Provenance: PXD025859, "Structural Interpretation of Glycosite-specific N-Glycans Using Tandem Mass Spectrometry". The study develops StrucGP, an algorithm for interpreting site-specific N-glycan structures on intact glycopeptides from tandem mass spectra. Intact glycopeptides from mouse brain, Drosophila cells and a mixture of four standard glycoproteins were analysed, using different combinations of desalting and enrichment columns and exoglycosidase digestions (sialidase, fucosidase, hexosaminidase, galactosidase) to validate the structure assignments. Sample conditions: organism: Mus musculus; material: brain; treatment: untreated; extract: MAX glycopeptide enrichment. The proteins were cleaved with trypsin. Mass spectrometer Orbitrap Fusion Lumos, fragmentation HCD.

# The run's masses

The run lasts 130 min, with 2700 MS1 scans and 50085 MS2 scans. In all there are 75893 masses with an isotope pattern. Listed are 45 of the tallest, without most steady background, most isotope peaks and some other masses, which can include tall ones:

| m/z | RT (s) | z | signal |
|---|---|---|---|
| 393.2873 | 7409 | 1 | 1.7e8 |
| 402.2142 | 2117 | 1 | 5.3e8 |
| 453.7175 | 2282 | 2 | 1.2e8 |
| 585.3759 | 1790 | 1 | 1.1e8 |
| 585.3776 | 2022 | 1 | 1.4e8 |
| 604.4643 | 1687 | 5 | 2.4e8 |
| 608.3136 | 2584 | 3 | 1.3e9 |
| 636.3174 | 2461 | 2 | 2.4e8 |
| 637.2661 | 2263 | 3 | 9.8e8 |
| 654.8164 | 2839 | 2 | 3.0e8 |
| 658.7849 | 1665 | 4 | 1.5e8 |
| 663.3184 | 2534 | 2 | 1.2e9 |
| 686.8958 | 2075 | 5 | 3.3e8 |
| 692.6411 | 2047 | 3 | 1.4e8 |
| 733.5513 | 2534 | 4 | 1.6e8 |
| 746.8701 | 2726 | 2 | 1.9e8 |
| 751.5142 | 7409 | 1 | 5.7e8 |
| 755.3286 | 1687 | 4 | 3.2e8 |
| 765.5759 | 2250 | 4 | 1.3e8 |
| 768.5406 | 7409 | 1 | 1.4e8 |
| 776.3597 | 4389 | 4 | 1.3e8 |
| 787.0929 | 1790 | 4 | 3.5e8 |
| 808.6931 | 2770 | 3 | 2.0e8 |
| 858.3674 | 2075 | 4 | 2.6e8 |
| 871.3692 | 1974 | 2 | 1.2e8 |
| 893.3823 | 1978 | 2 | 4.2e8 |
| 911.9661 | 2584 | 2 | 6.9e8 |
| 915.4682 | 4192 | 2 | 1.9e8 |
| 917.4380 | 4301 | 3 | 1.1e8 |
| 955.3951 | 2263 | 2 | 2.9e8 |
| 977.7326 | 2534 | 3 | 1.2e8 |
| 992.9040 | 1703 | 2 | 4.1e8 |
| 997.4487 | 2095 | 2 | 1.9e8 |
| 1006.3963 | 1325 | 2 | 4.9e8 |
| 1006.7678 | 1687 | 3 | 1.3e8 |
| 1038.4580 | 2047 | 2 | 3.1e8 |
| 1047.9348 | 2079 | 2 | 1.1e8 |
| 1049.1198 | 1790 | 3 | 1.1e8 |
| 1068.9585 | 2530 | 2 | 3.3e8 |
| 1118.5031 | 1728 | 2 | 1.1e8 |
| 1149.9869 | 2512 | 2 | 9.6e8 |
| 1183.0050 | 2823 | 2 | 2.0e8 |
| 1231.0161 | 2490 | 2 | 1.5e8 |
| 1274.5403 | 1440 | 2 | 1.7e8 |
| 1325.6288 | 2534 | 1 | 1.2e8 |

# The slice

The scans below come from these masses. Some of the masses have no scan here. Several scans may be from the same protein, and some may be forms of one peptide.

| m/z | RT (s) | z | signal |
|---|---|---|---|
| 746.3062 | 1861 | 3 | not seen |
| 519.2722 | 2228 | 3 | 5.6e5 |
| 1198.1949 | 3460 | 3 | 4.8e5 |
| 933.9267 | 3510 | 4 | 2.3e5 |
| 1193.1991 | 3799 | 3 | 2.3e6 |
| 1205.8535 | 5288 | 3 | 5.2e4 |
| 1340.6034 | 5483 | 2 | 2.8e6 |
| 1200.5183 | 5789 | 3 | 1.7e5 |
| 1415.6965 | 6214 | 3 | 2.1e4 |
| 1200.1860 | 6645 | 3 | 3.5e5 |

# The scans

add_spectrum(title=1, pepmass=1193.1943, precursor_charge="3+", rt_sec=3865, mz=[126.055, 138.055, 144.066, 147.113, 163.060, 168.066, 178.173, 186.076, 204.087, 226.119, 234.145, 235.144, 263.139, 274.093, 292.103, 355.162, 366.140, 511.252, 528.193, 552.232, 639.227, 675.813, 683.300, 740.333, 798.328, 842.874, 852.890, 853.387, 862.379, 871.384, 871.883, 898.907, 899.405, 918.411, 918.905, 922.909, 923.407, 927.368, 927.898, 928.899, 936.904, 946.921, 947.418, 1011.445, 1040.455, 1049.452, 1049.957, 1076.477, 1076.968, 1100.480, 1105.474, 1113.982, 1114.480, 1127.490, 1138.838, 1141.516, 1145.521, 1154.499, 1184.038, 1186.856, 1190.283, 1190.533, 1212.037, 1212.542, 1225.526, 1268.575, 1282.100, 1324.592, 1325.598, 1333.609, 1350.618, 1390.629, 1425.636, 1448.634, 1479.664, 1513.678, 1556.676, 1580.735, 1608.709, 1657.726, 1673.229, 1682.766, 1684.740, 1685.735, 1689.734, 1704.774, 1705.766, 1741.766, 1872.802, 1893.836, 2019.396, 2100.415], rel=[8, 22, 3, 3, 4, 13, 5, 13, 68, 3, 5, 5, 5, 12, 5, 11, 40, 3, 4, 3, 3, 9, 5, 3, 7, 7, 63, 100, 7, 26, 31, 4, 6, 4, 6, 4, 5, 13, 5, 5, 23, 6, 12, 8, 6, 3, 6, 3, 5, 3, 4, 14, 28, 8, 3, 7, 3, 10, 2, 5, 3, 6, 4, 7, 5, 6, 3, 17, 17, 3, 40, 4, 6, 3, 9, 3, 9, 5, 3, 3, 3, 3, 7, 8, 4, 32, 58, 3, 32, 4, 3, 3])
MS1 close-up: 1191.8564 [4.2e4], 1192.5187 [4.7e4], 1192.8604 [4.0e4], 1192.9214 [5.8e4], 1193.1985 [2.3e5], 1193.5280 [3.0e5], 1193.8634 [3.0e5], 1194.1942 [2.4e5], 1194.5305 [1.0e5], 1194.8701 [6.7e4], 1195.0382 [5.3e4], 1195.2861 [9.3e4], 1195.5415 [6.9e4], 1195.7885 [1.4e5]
What it could be: {"YVSSDGTEKEEVTMQGMPQ(deam)EPVNIEDGDNYSK": "98%"}
Matched peaks:
m/z 853.387: y15^2
m/z 1705.766: y15
m/z 1350.618: y12
m/z 1872.802: b17
m/z 871.883: b16^2 M+1
m/z 1114.480: b20^2
m/z 871.384: b16^2
m/z 936.904: b17^2
m/z 1325.598: b12 M+1
m/z 1324.592: b12
m/z 927.368: y8
m/z 947.418: y17^2
m/z 1154.499: y10
m/z 1479.664: y13
m/z 675.813: y12^2
m/z 1556.676: b14
m/z 1127.490: y20^2
m/z 1011.445: y18^2
m/z 1685.735: b15 M+1
m/z 1212.542: b22^2
m/z 798.328: y7
m/z 1684.740: b15
m/z 862.379: b16-H2O^2
m/z 842.874: b15^2
m/z 918.905: y16^2
m/z 1049.957: b19^2
m/z 1425.636: b13
m/z 1040.455: y9
m/z 1076.968: y19^2
m/z 683.300: y6
m/z 1225.526: b11
m/z 235.144: a2
m/z 263.139: b2
m/z 234.145: y2
m/z 927.898: b17-H2O^2
m/z 1893.836: y17
m/z 1390.629: b25^2
m/z 1105.474: b20-H2O^2
m/z 1741.766: b16
m/z 1513.678: y27^2
m/z 552.232: b5
m/z 511.252: y4
m/z 740.333: y13^2
m/z 1608.709: y14
m/z 147.113: y1
m/z 1138.838: y31^3

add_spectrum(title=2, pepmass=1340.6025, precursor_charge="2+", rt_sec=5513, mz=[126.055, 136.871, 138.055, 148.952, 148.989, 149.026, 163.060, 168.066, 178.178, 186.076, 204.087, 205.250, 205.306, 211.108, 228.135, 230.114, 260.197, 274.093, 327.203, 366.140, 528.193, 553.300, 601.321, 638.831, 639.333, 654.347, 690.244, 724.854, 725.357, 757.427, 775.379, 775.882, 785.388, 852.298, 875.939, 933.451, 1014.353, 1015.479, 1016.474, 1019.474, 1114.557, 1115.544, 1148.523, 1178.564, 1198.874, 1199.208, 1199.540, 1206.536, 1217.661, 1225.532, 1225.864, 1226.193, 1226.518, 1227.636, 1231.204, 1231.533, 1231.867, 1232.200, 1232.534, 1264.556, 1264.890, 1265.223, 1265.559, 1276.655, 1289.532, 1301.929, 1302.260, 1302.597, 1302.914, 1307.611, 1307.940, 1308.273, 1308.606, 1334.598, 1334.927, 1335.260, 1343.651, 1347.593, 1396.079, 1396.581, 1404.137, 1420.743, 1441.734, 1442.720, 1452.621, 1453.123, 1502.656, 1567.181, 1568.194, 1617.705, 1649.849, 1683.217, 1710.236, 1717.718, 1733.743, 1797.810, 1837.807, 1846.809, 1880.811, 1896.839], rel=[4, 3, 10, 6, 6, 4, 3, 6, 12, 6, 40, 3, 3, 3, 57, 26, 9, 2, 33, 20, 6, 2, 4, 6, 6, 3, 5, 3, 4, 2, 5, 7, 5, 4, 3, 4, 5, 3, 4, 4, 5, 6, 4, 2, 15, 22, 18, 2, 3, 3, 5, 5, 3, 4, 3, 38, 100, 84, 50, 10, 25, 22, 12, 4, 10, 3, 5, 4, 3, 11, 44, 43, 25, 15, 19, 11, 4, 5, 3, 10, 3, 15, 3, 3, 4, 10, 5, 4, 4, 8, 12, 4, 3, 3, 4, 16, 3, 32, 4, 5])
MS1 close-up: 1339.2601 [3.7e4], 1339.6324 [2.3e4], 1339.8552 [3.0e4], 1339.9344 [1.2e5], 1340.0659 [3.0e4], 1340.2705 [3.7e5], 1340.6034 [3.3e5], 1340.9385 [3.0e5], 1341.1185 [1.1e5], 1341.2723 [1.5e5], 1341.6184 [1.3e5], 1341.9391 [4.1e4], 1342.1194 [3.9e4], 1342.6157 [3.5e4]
What it could be: unassigned

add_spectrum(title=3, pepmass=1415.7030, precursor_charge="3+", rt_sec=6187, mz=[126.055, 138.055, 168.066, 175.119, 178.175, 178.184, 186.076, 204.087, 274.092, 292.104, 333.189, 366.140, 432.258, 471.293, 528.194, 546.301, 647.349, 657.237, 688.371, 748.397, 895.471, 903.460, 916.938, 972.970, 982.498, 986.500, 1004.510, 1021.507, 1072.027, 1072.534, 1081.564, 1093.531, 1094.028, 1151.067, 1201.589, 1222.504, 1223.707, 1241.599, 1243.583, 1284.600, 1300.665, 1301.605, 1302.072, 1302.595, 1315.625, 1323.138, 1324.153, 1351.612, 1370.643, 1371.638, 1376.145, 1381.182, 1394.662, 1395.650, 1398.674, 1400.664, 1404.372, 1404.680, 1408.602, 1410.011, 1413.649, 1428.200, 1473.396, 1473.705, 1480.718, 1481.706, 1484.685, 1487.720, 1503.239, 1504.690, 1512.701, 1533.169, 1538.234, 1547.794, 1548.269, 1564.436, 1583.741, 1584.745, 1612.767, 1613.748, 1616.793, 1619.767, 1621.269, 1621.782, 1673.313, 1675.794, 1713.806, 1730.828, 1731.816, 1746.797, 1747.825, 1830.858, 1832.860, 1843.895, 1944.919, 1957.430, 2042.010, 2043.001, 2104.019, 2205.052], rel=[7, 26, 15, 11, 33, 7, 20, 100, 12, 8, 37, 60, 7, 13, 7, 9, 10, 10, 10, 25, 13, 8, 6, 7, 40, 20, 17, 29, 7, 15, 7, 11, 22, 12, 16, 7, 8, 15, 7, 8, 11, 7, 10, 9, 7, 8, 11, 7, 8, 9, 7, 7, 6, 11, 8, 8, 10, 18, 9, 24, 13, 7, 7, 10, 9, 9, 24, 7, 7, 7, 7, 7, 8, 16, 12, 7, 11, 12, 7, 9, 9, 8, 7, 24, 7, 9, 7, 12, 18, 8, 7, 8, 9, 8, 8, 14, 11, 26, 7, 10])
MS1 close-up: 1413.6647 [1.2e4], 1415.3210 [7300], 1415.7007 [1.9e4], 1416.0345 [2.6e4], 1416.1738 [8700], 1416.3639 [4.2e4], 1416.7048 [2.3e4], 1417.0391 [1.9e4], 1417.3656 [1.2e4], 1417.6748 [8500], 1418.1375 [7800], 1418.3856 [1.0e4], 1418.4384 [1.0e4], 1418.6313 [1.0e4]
What it could be: {"LLC(cam)SITGGTTPAQWEDITGTTPLTFVNEC(cam)VSFTTNVSAR": "90%"}
Matched peaks:
m/z 982.498: y9
m/z 333.189: y3
m/z 1021.507: y18^2
m/z 2043.001: y18 M+1
m/z 748.397: y7
m/z 1621.782: y29^2 M+1
m/z 1410.011: parent-NH3^3
m/z 1484.685: y13
m/z 986.500: b10-H2O
m/z 1731.816: b16 M+1
m/z 1004.510: b10
m/z 1201.589: y22^2
m/z 1241.599: y11
m/z 1072.534: y19^2 M+1
m/z 895.471: y8
m/z 1730.828: b16
m/z 1584.745: y14 M+1
m/z 1151.067: y21^2
m/z 1300.665: b13
m/z 175.119: y1
m/z 1583.741: y14
m/z 2042.010: y18
m/z 688.371: b6
m/z 647.349: y6
m/z 1371.638: y12 M+1
m/z 546.301: y5
m/z 1370.643: y12
m/z 903.460: b9
m/z 1843.895: b17
m/z 1621.269: y29^2
m/z 432.258: y4
m/z 972.970: y17^2
m/z 1612.767: y29-NH3^2
m/z 1072.027: y19^2
m/z 1081.564: y10

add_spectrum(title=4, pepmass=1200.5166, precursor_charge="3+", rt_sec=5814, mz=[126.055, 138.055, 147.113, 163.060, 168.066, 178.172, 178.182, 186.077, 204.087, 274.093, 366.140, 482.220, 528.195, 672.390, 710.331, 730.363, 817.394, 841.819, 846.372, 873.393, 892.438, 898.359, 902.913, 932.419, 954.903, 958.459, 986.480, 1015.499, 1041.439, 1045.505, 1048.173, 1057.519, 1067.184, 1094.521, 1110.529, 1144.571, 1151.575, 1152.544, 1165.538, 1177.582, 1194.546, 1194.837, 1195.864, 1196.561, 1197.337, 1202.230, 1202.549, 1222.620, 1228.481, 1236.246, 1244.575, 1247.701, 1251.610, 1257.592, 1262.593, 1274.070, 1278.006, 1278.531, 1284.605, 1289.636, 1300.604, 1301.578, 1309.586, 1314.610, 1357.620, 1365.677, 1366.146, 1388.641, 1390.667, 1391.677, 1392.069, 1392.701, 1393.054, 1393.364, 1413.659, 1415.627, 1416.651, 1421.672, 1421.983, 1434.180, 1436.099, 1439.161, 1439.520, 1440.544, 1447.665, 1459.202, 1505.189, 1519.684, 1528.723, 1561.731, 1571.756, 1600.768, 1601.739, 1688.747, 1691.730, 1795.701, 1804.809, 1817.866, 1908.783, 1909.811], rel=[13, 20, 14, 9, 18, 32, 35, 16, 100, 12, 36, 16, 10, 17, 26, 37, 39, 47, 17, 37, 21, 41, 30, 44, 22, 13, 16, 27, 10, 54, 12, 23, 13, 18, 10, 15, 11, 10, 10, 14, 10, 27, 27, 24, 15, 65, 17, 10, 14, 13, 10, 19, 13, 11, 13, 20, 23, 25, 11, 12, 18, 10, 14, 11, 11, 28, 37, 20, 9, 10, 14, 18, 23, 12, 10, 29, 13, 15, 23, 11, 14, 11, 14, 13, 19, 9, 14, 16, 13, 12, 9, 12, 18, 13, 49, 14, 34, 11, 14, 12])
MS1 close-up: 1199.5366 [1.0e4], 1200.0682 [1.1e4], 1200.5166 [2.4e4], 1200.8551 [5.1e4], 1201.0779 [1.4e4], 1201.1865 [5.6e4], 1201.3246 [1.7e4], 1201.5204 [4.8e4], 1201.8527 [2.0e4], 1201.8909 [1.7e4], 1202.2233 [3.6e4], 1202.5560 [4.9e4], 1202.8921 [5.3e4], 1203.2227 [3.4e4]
What it could be: {"EHFC(cam)DYTEDELNEILN(deam)GMDEVLDSPEDLEK": "85%", "none of these": "15%"}
Matched peaks:
m/z 1045.505: y9
m/z 1691.730: y15
m/z 841.819: b13^2
m/z 932.419: y8
m/z 898.359: b14^2
m/z 817.394: y7
m/z 730.363: y6
m/z 1804.809: y16
m/z 902.913: y16^2
m/z 1194.837: parent-NH3^3
m/z 1278.006: b21^2
m/z 954.903: b15^2
m/z 1388.641: y12
m/z 846.372: y15^2
m/z 1519.684: y13
m/z 1144.571: y10
m/z 1228.481: b20^2
m/z 1392.069: b23^2
m/z 1908.783: b15
m/z 1795.701: b14
m/z 147.113: y1

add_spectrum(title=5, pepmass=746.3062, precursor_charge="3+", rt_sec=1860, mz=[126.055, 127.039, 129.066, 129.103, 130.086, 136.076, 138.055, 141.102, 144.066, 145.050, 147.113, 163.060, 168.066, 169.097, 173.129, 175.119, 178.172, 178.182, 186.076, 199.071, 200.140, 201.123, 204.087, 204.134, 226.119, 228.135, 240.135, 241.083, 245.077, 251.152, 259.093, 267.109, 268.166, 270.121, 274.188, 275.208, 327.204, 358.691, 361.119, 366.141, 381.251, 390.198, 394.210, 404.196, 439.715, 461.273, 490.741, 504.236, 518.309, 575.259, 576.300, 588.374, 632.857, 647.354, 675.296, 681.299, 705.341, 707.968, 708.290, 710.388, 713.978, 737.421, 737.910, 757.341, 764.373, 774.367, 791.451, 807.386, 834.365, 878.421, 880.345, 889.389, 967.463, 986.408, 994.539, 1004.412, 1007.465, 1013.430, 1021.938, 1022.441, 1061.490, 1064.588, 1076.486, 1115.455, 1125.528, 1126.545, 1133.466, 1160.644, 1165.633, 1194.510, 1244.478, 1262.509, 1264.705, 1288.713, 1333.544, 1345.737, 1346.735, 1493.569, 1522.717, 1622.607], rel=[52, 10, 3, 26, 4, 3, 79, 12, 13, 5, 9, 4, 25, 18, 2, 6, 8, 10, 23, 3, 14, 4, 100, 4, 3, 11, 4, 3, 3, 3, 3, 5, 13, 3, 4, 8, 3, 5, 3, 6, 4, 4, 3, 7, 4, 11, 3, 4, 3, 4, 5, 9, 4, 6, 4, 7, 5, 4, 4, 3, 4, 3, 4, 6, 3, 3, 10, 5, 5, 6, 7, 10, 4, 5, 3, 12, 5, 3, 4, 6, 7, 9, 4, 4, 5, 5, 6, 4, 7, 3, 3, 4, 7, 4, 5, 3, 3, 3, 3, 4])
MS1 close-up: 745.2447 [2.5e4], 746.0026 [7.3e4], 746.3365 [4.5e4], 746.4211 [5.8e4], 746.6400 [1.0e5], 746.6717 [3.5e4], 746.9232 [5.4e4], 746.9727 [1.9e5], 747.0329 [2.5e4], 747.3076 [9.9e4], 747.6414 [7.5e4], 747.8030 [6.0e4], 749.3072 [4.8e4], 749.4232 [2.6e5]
What it could be: {"PAVIHEC(cam)AEEDDS(ph)ENGEKK": "90%"}
Matched peaks:
m/z 129.103: y1-H2O
m/z 169.097: b2
m/z 268.166: b3
m/z 141.102: a2
m/z 461.273: y4
m/z 147.113: y1
m/z 275.208: y2
m/z 404.196: b7^2
m/z 878.421: b8
m/z 647.354: b6
m/z 1007.465: b9
m/z 807.386: b7
m/z 381.251: b4
m/z 439.715: b8^2
m/z 504.236: b9^2
m/z 130.086: y1-NH3
m/z 518.309: b5

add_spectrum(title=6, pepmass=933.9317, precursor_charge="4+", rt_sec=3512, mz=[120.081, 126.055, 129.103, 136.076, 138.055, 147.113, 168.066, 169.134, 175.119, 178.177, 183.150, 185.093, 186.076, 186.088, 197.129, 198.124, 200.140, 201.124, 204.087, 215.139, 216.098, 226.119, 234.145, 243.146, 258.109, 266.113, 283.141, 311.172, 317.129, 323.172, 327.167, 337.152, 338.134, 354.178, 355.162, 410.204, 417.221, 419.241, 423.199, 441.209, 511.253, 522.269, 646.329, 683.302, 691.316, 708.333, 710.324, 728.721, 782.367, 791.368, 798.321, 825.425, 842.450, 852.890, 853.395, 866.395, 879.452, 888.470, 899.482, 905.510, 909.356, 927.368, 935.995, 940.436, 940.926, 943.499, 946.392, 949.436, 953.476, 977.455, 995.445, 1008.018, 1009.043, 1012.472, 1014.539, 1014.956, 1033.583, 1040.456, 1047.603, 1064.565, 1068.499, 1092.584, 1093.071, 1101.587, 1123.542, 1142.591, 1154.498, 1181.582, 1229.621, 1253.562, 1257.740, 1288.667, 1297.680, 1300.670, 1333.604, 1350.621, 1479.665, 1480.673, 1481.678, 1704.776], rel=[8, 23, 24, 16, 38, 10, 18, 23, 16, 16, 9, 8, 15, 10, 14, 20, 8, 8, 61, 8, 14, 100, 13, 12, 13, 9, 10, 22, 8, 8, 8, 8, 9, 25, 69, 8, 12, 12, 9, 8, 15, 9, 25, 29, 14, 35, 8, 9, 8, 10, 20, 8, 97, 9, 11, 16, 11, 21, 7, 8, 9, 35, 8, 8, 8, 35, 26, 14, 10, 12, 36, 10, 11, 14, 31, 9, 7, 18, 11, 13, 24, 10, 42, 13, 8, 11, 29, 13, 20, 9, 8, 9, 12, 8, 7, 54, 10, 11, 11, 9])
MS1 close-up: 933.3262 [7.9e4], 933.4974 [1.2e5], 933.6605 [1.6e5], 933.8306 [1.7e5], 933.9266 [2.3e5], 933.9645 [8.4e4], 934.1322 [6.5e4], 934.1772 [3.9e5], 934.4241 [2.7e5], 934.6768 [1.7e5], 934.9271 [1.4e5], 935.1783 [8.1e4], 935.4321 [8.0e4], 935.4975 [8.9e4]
Compared with scan 1, the neutral mass is about 155.14 Da heavier. The peaks in common include that scan's y4, y6, y7, y8, y9, y10, y12 and y13.
What it could be: {"RYVSSDGTEKEEVTMQGMPQEPVNIEDGDNYSK": "90%"}
Matched peaks:
m/z 355.162: PQE internal
m/z 1350.621: y12
m/z 995.445: b9
m/z 927.368: y8
m/z 708.333: b6
m/z 683.302: y6
m/z 1154.498: y10
m/z 129.103: y1-H2O
m/z 311.172: PVN internal
m/z 798.321: y7
m/z 1040.456: y9
m/z 136.076: imm. Y
m/z 866.395: b8
m/z 511.253: y4
m/z 691.316: b12^2
m/z 949.436: b17^2
m/z 234.145: y2
m/z 419.241: b3
m/z 853.395: y15^2 M+1
m/z 1481.678: y13 M+2
m/z 1480.673: y13 M+1
m/z 1479.665: y13
m/z 147.113: y1
m/z 791.368: b14^2
m/z 1253.562: y11
m/z 1704.776: y15
m/z 852.890: y15^2
m/z 1014.956: b18^2
m/z 909.356: y8-H2O
m/z 337.152: PQE-H2O internal
m/z 782.367: b14-H2O^2
m/z 940.436: b17-H2O^2
m/z 940.926: b17-NH3^2
m/z 1123.542: b10
m/z 317.129: MQG internal
m/z 1333.604: y12-NH3

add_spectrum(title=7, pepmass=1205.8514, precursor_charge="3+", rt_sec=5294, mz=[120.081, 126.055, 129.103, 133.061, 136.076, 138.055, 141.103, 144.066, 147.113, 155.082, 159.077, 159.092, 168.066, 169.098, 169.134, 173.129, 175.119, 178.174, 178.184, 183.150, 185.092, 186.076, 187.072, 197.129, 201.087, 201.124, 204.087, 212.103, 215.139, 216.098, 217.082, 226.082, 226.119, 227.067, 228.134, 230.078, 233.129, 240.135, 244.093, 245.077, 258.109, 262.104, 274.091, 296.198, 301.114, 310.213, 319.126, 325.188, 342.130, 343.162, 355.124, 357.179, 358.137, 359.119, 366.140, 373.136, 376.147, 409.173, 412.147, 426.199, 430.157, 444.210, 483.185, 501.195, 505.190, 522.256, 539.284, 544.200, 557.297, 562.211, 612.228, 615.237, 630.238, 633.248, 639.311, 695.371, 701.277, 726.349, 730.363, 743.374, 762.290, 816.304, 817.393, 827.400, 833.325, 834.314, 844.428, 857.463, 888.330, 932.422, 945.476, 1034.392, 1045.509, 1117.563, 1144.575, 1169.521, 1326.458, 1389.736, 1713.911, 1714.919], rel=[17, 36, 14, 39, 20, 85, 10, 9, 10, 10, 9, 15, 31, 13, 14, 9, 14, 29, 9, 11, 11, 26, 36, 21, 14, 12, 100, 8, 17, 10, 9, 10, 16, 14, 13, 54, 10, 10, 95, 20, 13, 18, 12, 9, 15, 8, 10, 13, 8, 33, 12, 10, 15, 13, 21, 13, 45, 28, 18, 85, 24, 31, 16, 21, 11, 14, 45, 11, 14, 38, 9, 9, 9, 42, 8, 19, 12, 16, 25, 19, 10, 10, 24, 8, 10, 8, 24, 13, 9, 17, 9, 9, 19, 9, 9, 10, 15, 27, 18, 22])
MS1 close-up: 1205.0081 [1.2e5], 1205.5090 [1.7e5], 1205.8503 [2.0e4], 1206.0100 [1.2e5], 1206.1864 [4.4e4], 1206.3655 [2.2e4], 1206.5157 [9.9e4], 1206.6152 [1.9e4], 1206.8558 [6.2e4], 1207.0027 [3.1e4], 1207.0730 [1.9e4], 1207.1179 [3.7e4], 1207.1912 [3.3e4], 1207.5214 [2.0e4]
What it could be: {"EHFC(cam)DYTEDELNEILN(deam)GM(ox)DEVLDSPEDLEK": "35%", "EHFC(cam)DYTEDELN(deam)EILNGM(ox)DEVLDSPEDLEK": "10%", "EHFC(cam)DYTEDELNEILNGM(ox)DEVLDSPEDLEK with an M+1 precursor": "10%", "none of these": "45%"}
Deamidation and a 13C precursor both add about 1 Da.
Matched peaks under the best match:
m/z 730.363: y6
m/z 817.393: y7
m/z 136.076: imm. Y
m/z 1045.509: y9
m/z 120.081: imm. F
m/z 932.422: y8
m/z 1326.458: b10
m/z 129.103: y1-H2O
m/z 147.113: y1
m/z 1144.575: y10

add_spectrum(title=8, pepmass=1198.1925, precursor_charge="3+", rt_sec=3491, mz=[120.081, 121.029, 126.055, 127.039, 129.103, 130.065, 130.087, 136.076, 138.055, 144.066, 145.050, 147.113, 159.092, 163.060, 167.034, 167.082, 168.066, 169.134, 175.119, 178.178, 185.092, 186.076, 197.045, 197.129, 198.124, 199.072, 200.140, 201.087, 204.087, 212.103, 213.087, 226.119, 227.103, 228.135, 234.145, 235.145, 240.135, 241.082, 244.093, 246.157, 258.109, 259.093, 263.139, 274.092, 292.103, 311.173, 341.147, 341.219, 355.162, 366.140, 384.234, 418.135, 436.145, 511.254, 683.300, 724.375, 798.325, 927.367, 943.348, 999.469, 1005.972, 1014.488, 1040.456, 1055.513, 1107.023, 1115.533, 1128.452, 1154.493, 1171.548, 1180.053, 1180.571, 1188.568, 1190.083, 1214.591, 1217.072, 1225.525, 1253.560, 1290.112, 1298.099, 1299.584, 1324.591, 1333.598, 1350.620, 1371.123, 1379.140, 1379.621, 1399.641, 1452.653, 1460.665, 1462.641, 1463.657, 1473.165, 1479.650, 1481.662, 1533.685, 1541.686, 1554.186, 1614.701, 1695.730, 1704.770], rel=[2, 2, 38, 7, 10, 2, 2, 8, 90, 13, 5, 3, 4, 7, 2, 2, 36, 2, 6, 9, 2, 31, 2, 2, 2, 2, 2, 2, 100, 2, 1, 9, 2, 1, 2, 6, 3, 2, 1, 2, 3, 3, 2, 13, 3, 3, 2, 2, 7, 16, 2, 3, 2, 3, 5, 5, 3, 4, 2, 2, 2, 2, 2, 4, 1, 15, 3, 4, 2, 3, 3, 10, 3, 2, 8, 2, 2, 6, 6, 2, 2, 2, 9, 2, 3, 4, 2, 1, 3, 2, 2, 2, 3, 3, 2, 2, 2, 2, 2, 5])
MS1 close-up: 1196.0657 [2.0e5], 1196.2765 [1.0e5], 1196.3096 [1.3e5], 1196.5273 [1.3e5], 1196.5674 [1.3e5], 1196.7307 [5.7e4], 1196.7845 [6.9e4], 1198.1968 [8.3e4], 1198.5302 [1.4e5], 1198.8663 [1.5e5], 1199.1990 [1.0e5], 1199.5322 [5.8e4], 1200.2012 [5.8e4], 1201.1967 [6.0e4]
What it could be: {"YVSSDGTEKEEVTMQGM(ox)PQEPVNIEDGDNYSK": "50%", "YVSSDGTEKEEVTM(ox)QGMPQEPVNIEDGDNYSK": "40%"}
The site of the modification is ambiguous.
Matched peaks under the best match:
m/z 129.103: y1-H2O
m/z 1350.620: y12
m/z 136.076: imm. Y
m/z 235.145: a2
m/z 683.300: y6
m/z 1704.770: y15
m/z 1154.493: y10
m/z 927.367: y8
m/z 798.325: y7
m/z 1479.650: y13
m/z 511.254: y4
m/z 147.113: y1
m/z 1225.525: b11
m/z 1324.591: b12
m/z 263.139: b2
m/z 234.145: y2
m/z 130.087: y1-NH3
m/z 1040.456: y9
m/z 1333.598: b24^2
m/z 1253.560: y11
m/z 1462.641: y13-NH3

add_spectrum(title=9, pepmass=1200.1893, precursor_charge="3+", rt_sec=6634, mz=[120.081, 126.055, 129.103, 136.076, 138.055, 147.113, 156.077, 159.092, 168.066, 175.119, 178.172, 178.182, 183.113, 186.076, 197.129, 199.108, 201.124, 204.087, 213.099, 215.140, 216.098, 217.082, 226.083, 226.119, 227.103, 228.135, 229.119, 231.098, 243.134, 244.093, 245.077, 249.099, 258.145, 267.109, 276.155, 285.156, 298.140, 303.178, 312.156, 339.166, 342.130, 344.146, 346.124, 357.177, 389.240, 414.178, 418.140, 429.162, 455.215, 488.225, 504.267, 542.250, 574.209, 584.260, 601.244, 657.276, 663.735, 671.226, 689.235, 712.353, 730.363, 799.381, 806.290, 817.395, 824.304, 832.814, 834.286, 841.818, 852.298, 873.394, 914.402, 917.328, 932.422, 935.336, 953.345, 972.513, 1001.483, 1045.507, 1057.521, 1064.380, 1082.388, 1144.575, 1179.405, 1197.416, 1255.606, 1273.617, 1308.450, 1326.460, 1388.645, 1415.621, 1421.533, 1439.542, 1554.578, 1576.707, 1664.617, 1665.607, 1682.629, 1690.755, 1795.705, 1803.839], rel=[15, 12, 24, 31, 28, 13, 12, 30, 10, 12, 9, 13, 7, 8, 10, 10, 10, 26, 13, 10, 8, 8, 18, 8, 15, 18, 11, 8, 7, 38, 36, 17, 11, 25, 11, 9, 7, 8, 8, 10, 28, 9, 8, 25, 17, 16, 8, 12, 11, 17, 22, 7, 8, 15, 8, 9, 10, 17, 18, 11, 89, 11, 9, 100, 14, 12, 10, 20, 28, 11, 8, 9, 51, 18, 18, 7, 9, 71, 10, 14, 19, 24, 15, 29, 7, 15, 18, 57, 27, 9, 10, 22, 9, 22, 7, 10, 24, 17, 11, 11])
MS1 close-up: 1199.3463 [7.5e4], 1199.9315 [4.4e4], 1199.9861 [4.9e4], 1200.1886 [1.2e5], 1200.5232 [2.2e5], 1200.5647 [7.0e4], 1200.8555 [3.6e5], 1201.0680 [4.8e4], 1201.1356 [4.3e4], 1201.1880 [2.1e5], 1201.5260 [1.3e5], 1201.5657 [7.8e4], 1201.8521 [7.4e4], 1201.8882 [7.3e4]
Relative to scan 4, this peptide measures about 0.98 Da lighter. Recurring here: scan 4's b14, y1, y6, y7, y8, y9, y10 and y12. Moved by the same mass: that scan's y15 to 1690.755, y16 to 1803.839.
What it could be: {"EHFC(cam)DYTEDELNEILNGMDEVLDSPEDLEK": "99%"}
Matched peaks:
m/z 817.395: y7
m/z 730.363: y6
m/z 1045.507: y9
m/z 1326.460: b10
m/z 932.422: y8
m/z 244.093: NE internal
m/z 245.077: ED internal
m/z 136.076: imm. Y
m/z 1197.416: b9
m/z 852.298: b6
m/z 342.130: PED internal
m/z 1388.645: y12
m/z 357.177: ELN internal
m/z 267.109: b2
m/z 1144.575: y10
m/z 129.103: y1-H2O
m/z 1682.629: b13
m/z 1439.542: b11
m/z 1576.707: y14
m/z 504.267: y4
m/z 841.818: b13^2
m/z 1082.388: b8
m/z 228.135: LN internal
m/z 953.345: b7
m/z 689.235: b5
m/z 1308.450: b10-H2O
m/z 226.083: NE-H2O internal
m/z 935.336: b7-H2O
m/z 249.099: b2-H2O
m/z 671.226: b5-H2O
m/z 1690.755: y15
m/z 389.240: y3
m/z 414.178: b3
m/z 1179.405: b9-H2O
m/z 227.103: PE internal
m/z 1273.617: y11
m/z 584.260: PEDLE internal
m/z 120.081: imm. F
m/z 824.304: a6
m/z 1064.380: b8-H2O
m/z 147.113: y1
m/z 832.814: b13-H2O^2
m/z 429.162: DSPE internal
m/z 1795.705: b14
m/z 229.119: EV internal
m/z 258.145: y2-H2O
m/z 455.215: PEDL internal
m/z 799.381: y7-H2O
m/z 276.155: y2
m/z 1803.839: y16
m/z 712.353: y6-H2O
m/z 339.166: ELN-H2O internal
m/z 201.124: EV-CO internal
m/z 215.140: EL-CO internal
m/z 1665.607: b13-NH3
m/z 834.286: b6-H2O
m/z 1421.533: b11-H2O
m/z 199.108: PE-CO internal
m/z 663.735: b10^2
m/z 344.146: DEV internal
m/z 285.156: LNG internal
m/z 418.140: NGMD internal
m/z 574.209: b4
m/z 216.098: NE-CO internal
m/z 346.124: TED internal
m/z 217.082: ED-CO internal
m/z 231.098: TE internal
m/z 243.134: EL internal
m/z 1664.617: b13-H2O
m/z 1255.606: y11-H2O

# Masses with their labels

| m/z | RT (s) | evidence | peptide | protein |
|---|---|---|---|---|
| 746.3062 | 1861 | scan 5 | PAVIHEC(cam)AEEDDS(ph)ENGEKK | Ank2 |
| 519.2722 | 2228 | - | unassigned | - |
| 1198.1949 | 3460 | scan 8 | YVSSDGTEKEEVTMQGM(ox)PQEPVNIEDGDNYSK (site uncertain) | Ank2 |
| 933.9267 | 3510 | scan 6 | RYVSSDGTEKEEVTMQGMPQEPVNIEDGDNYSK | Ank2 |
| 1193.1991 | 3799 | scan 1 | YVSSDGTEKEEVTMQGMPQ(deam)EPVNIEDGDNYSK | Ank2 |
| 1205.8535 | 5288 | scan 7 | EHFC(cam)DYTEDELNEILN(deam)GM(ox)DEVLDSPEDLEK (only a guess) | Ank2, if the peptide is right |
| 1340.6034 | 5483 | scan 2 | unassigned | - |
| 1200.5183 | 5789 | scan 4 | EHFC(cam)DYTEDELNEILN(deam)GMDEVLDSPEDLEK | Ank2 |
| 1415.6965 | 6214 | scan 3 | LLC(cam)SITGGTTPAQWEDITGTTPLTFVNEC(cam)VSFTTNVSAR | Ank2 |
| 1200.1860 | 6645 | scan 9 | EHFC(cam)DYTEDELNEILNGMDEVLDSPEDLEK | Ank2 |

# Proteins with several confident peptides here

- Scans 1, 3, 4, 5, 6, 8 and 9: 5 peptides of Ankyrin-2 (Ank2, Q8C8R3). These scans cover residues 1074-1103, 1227-1265, 2521-2539 and 3847-3879 of its 3898 residues. Scan 7 may belong here too.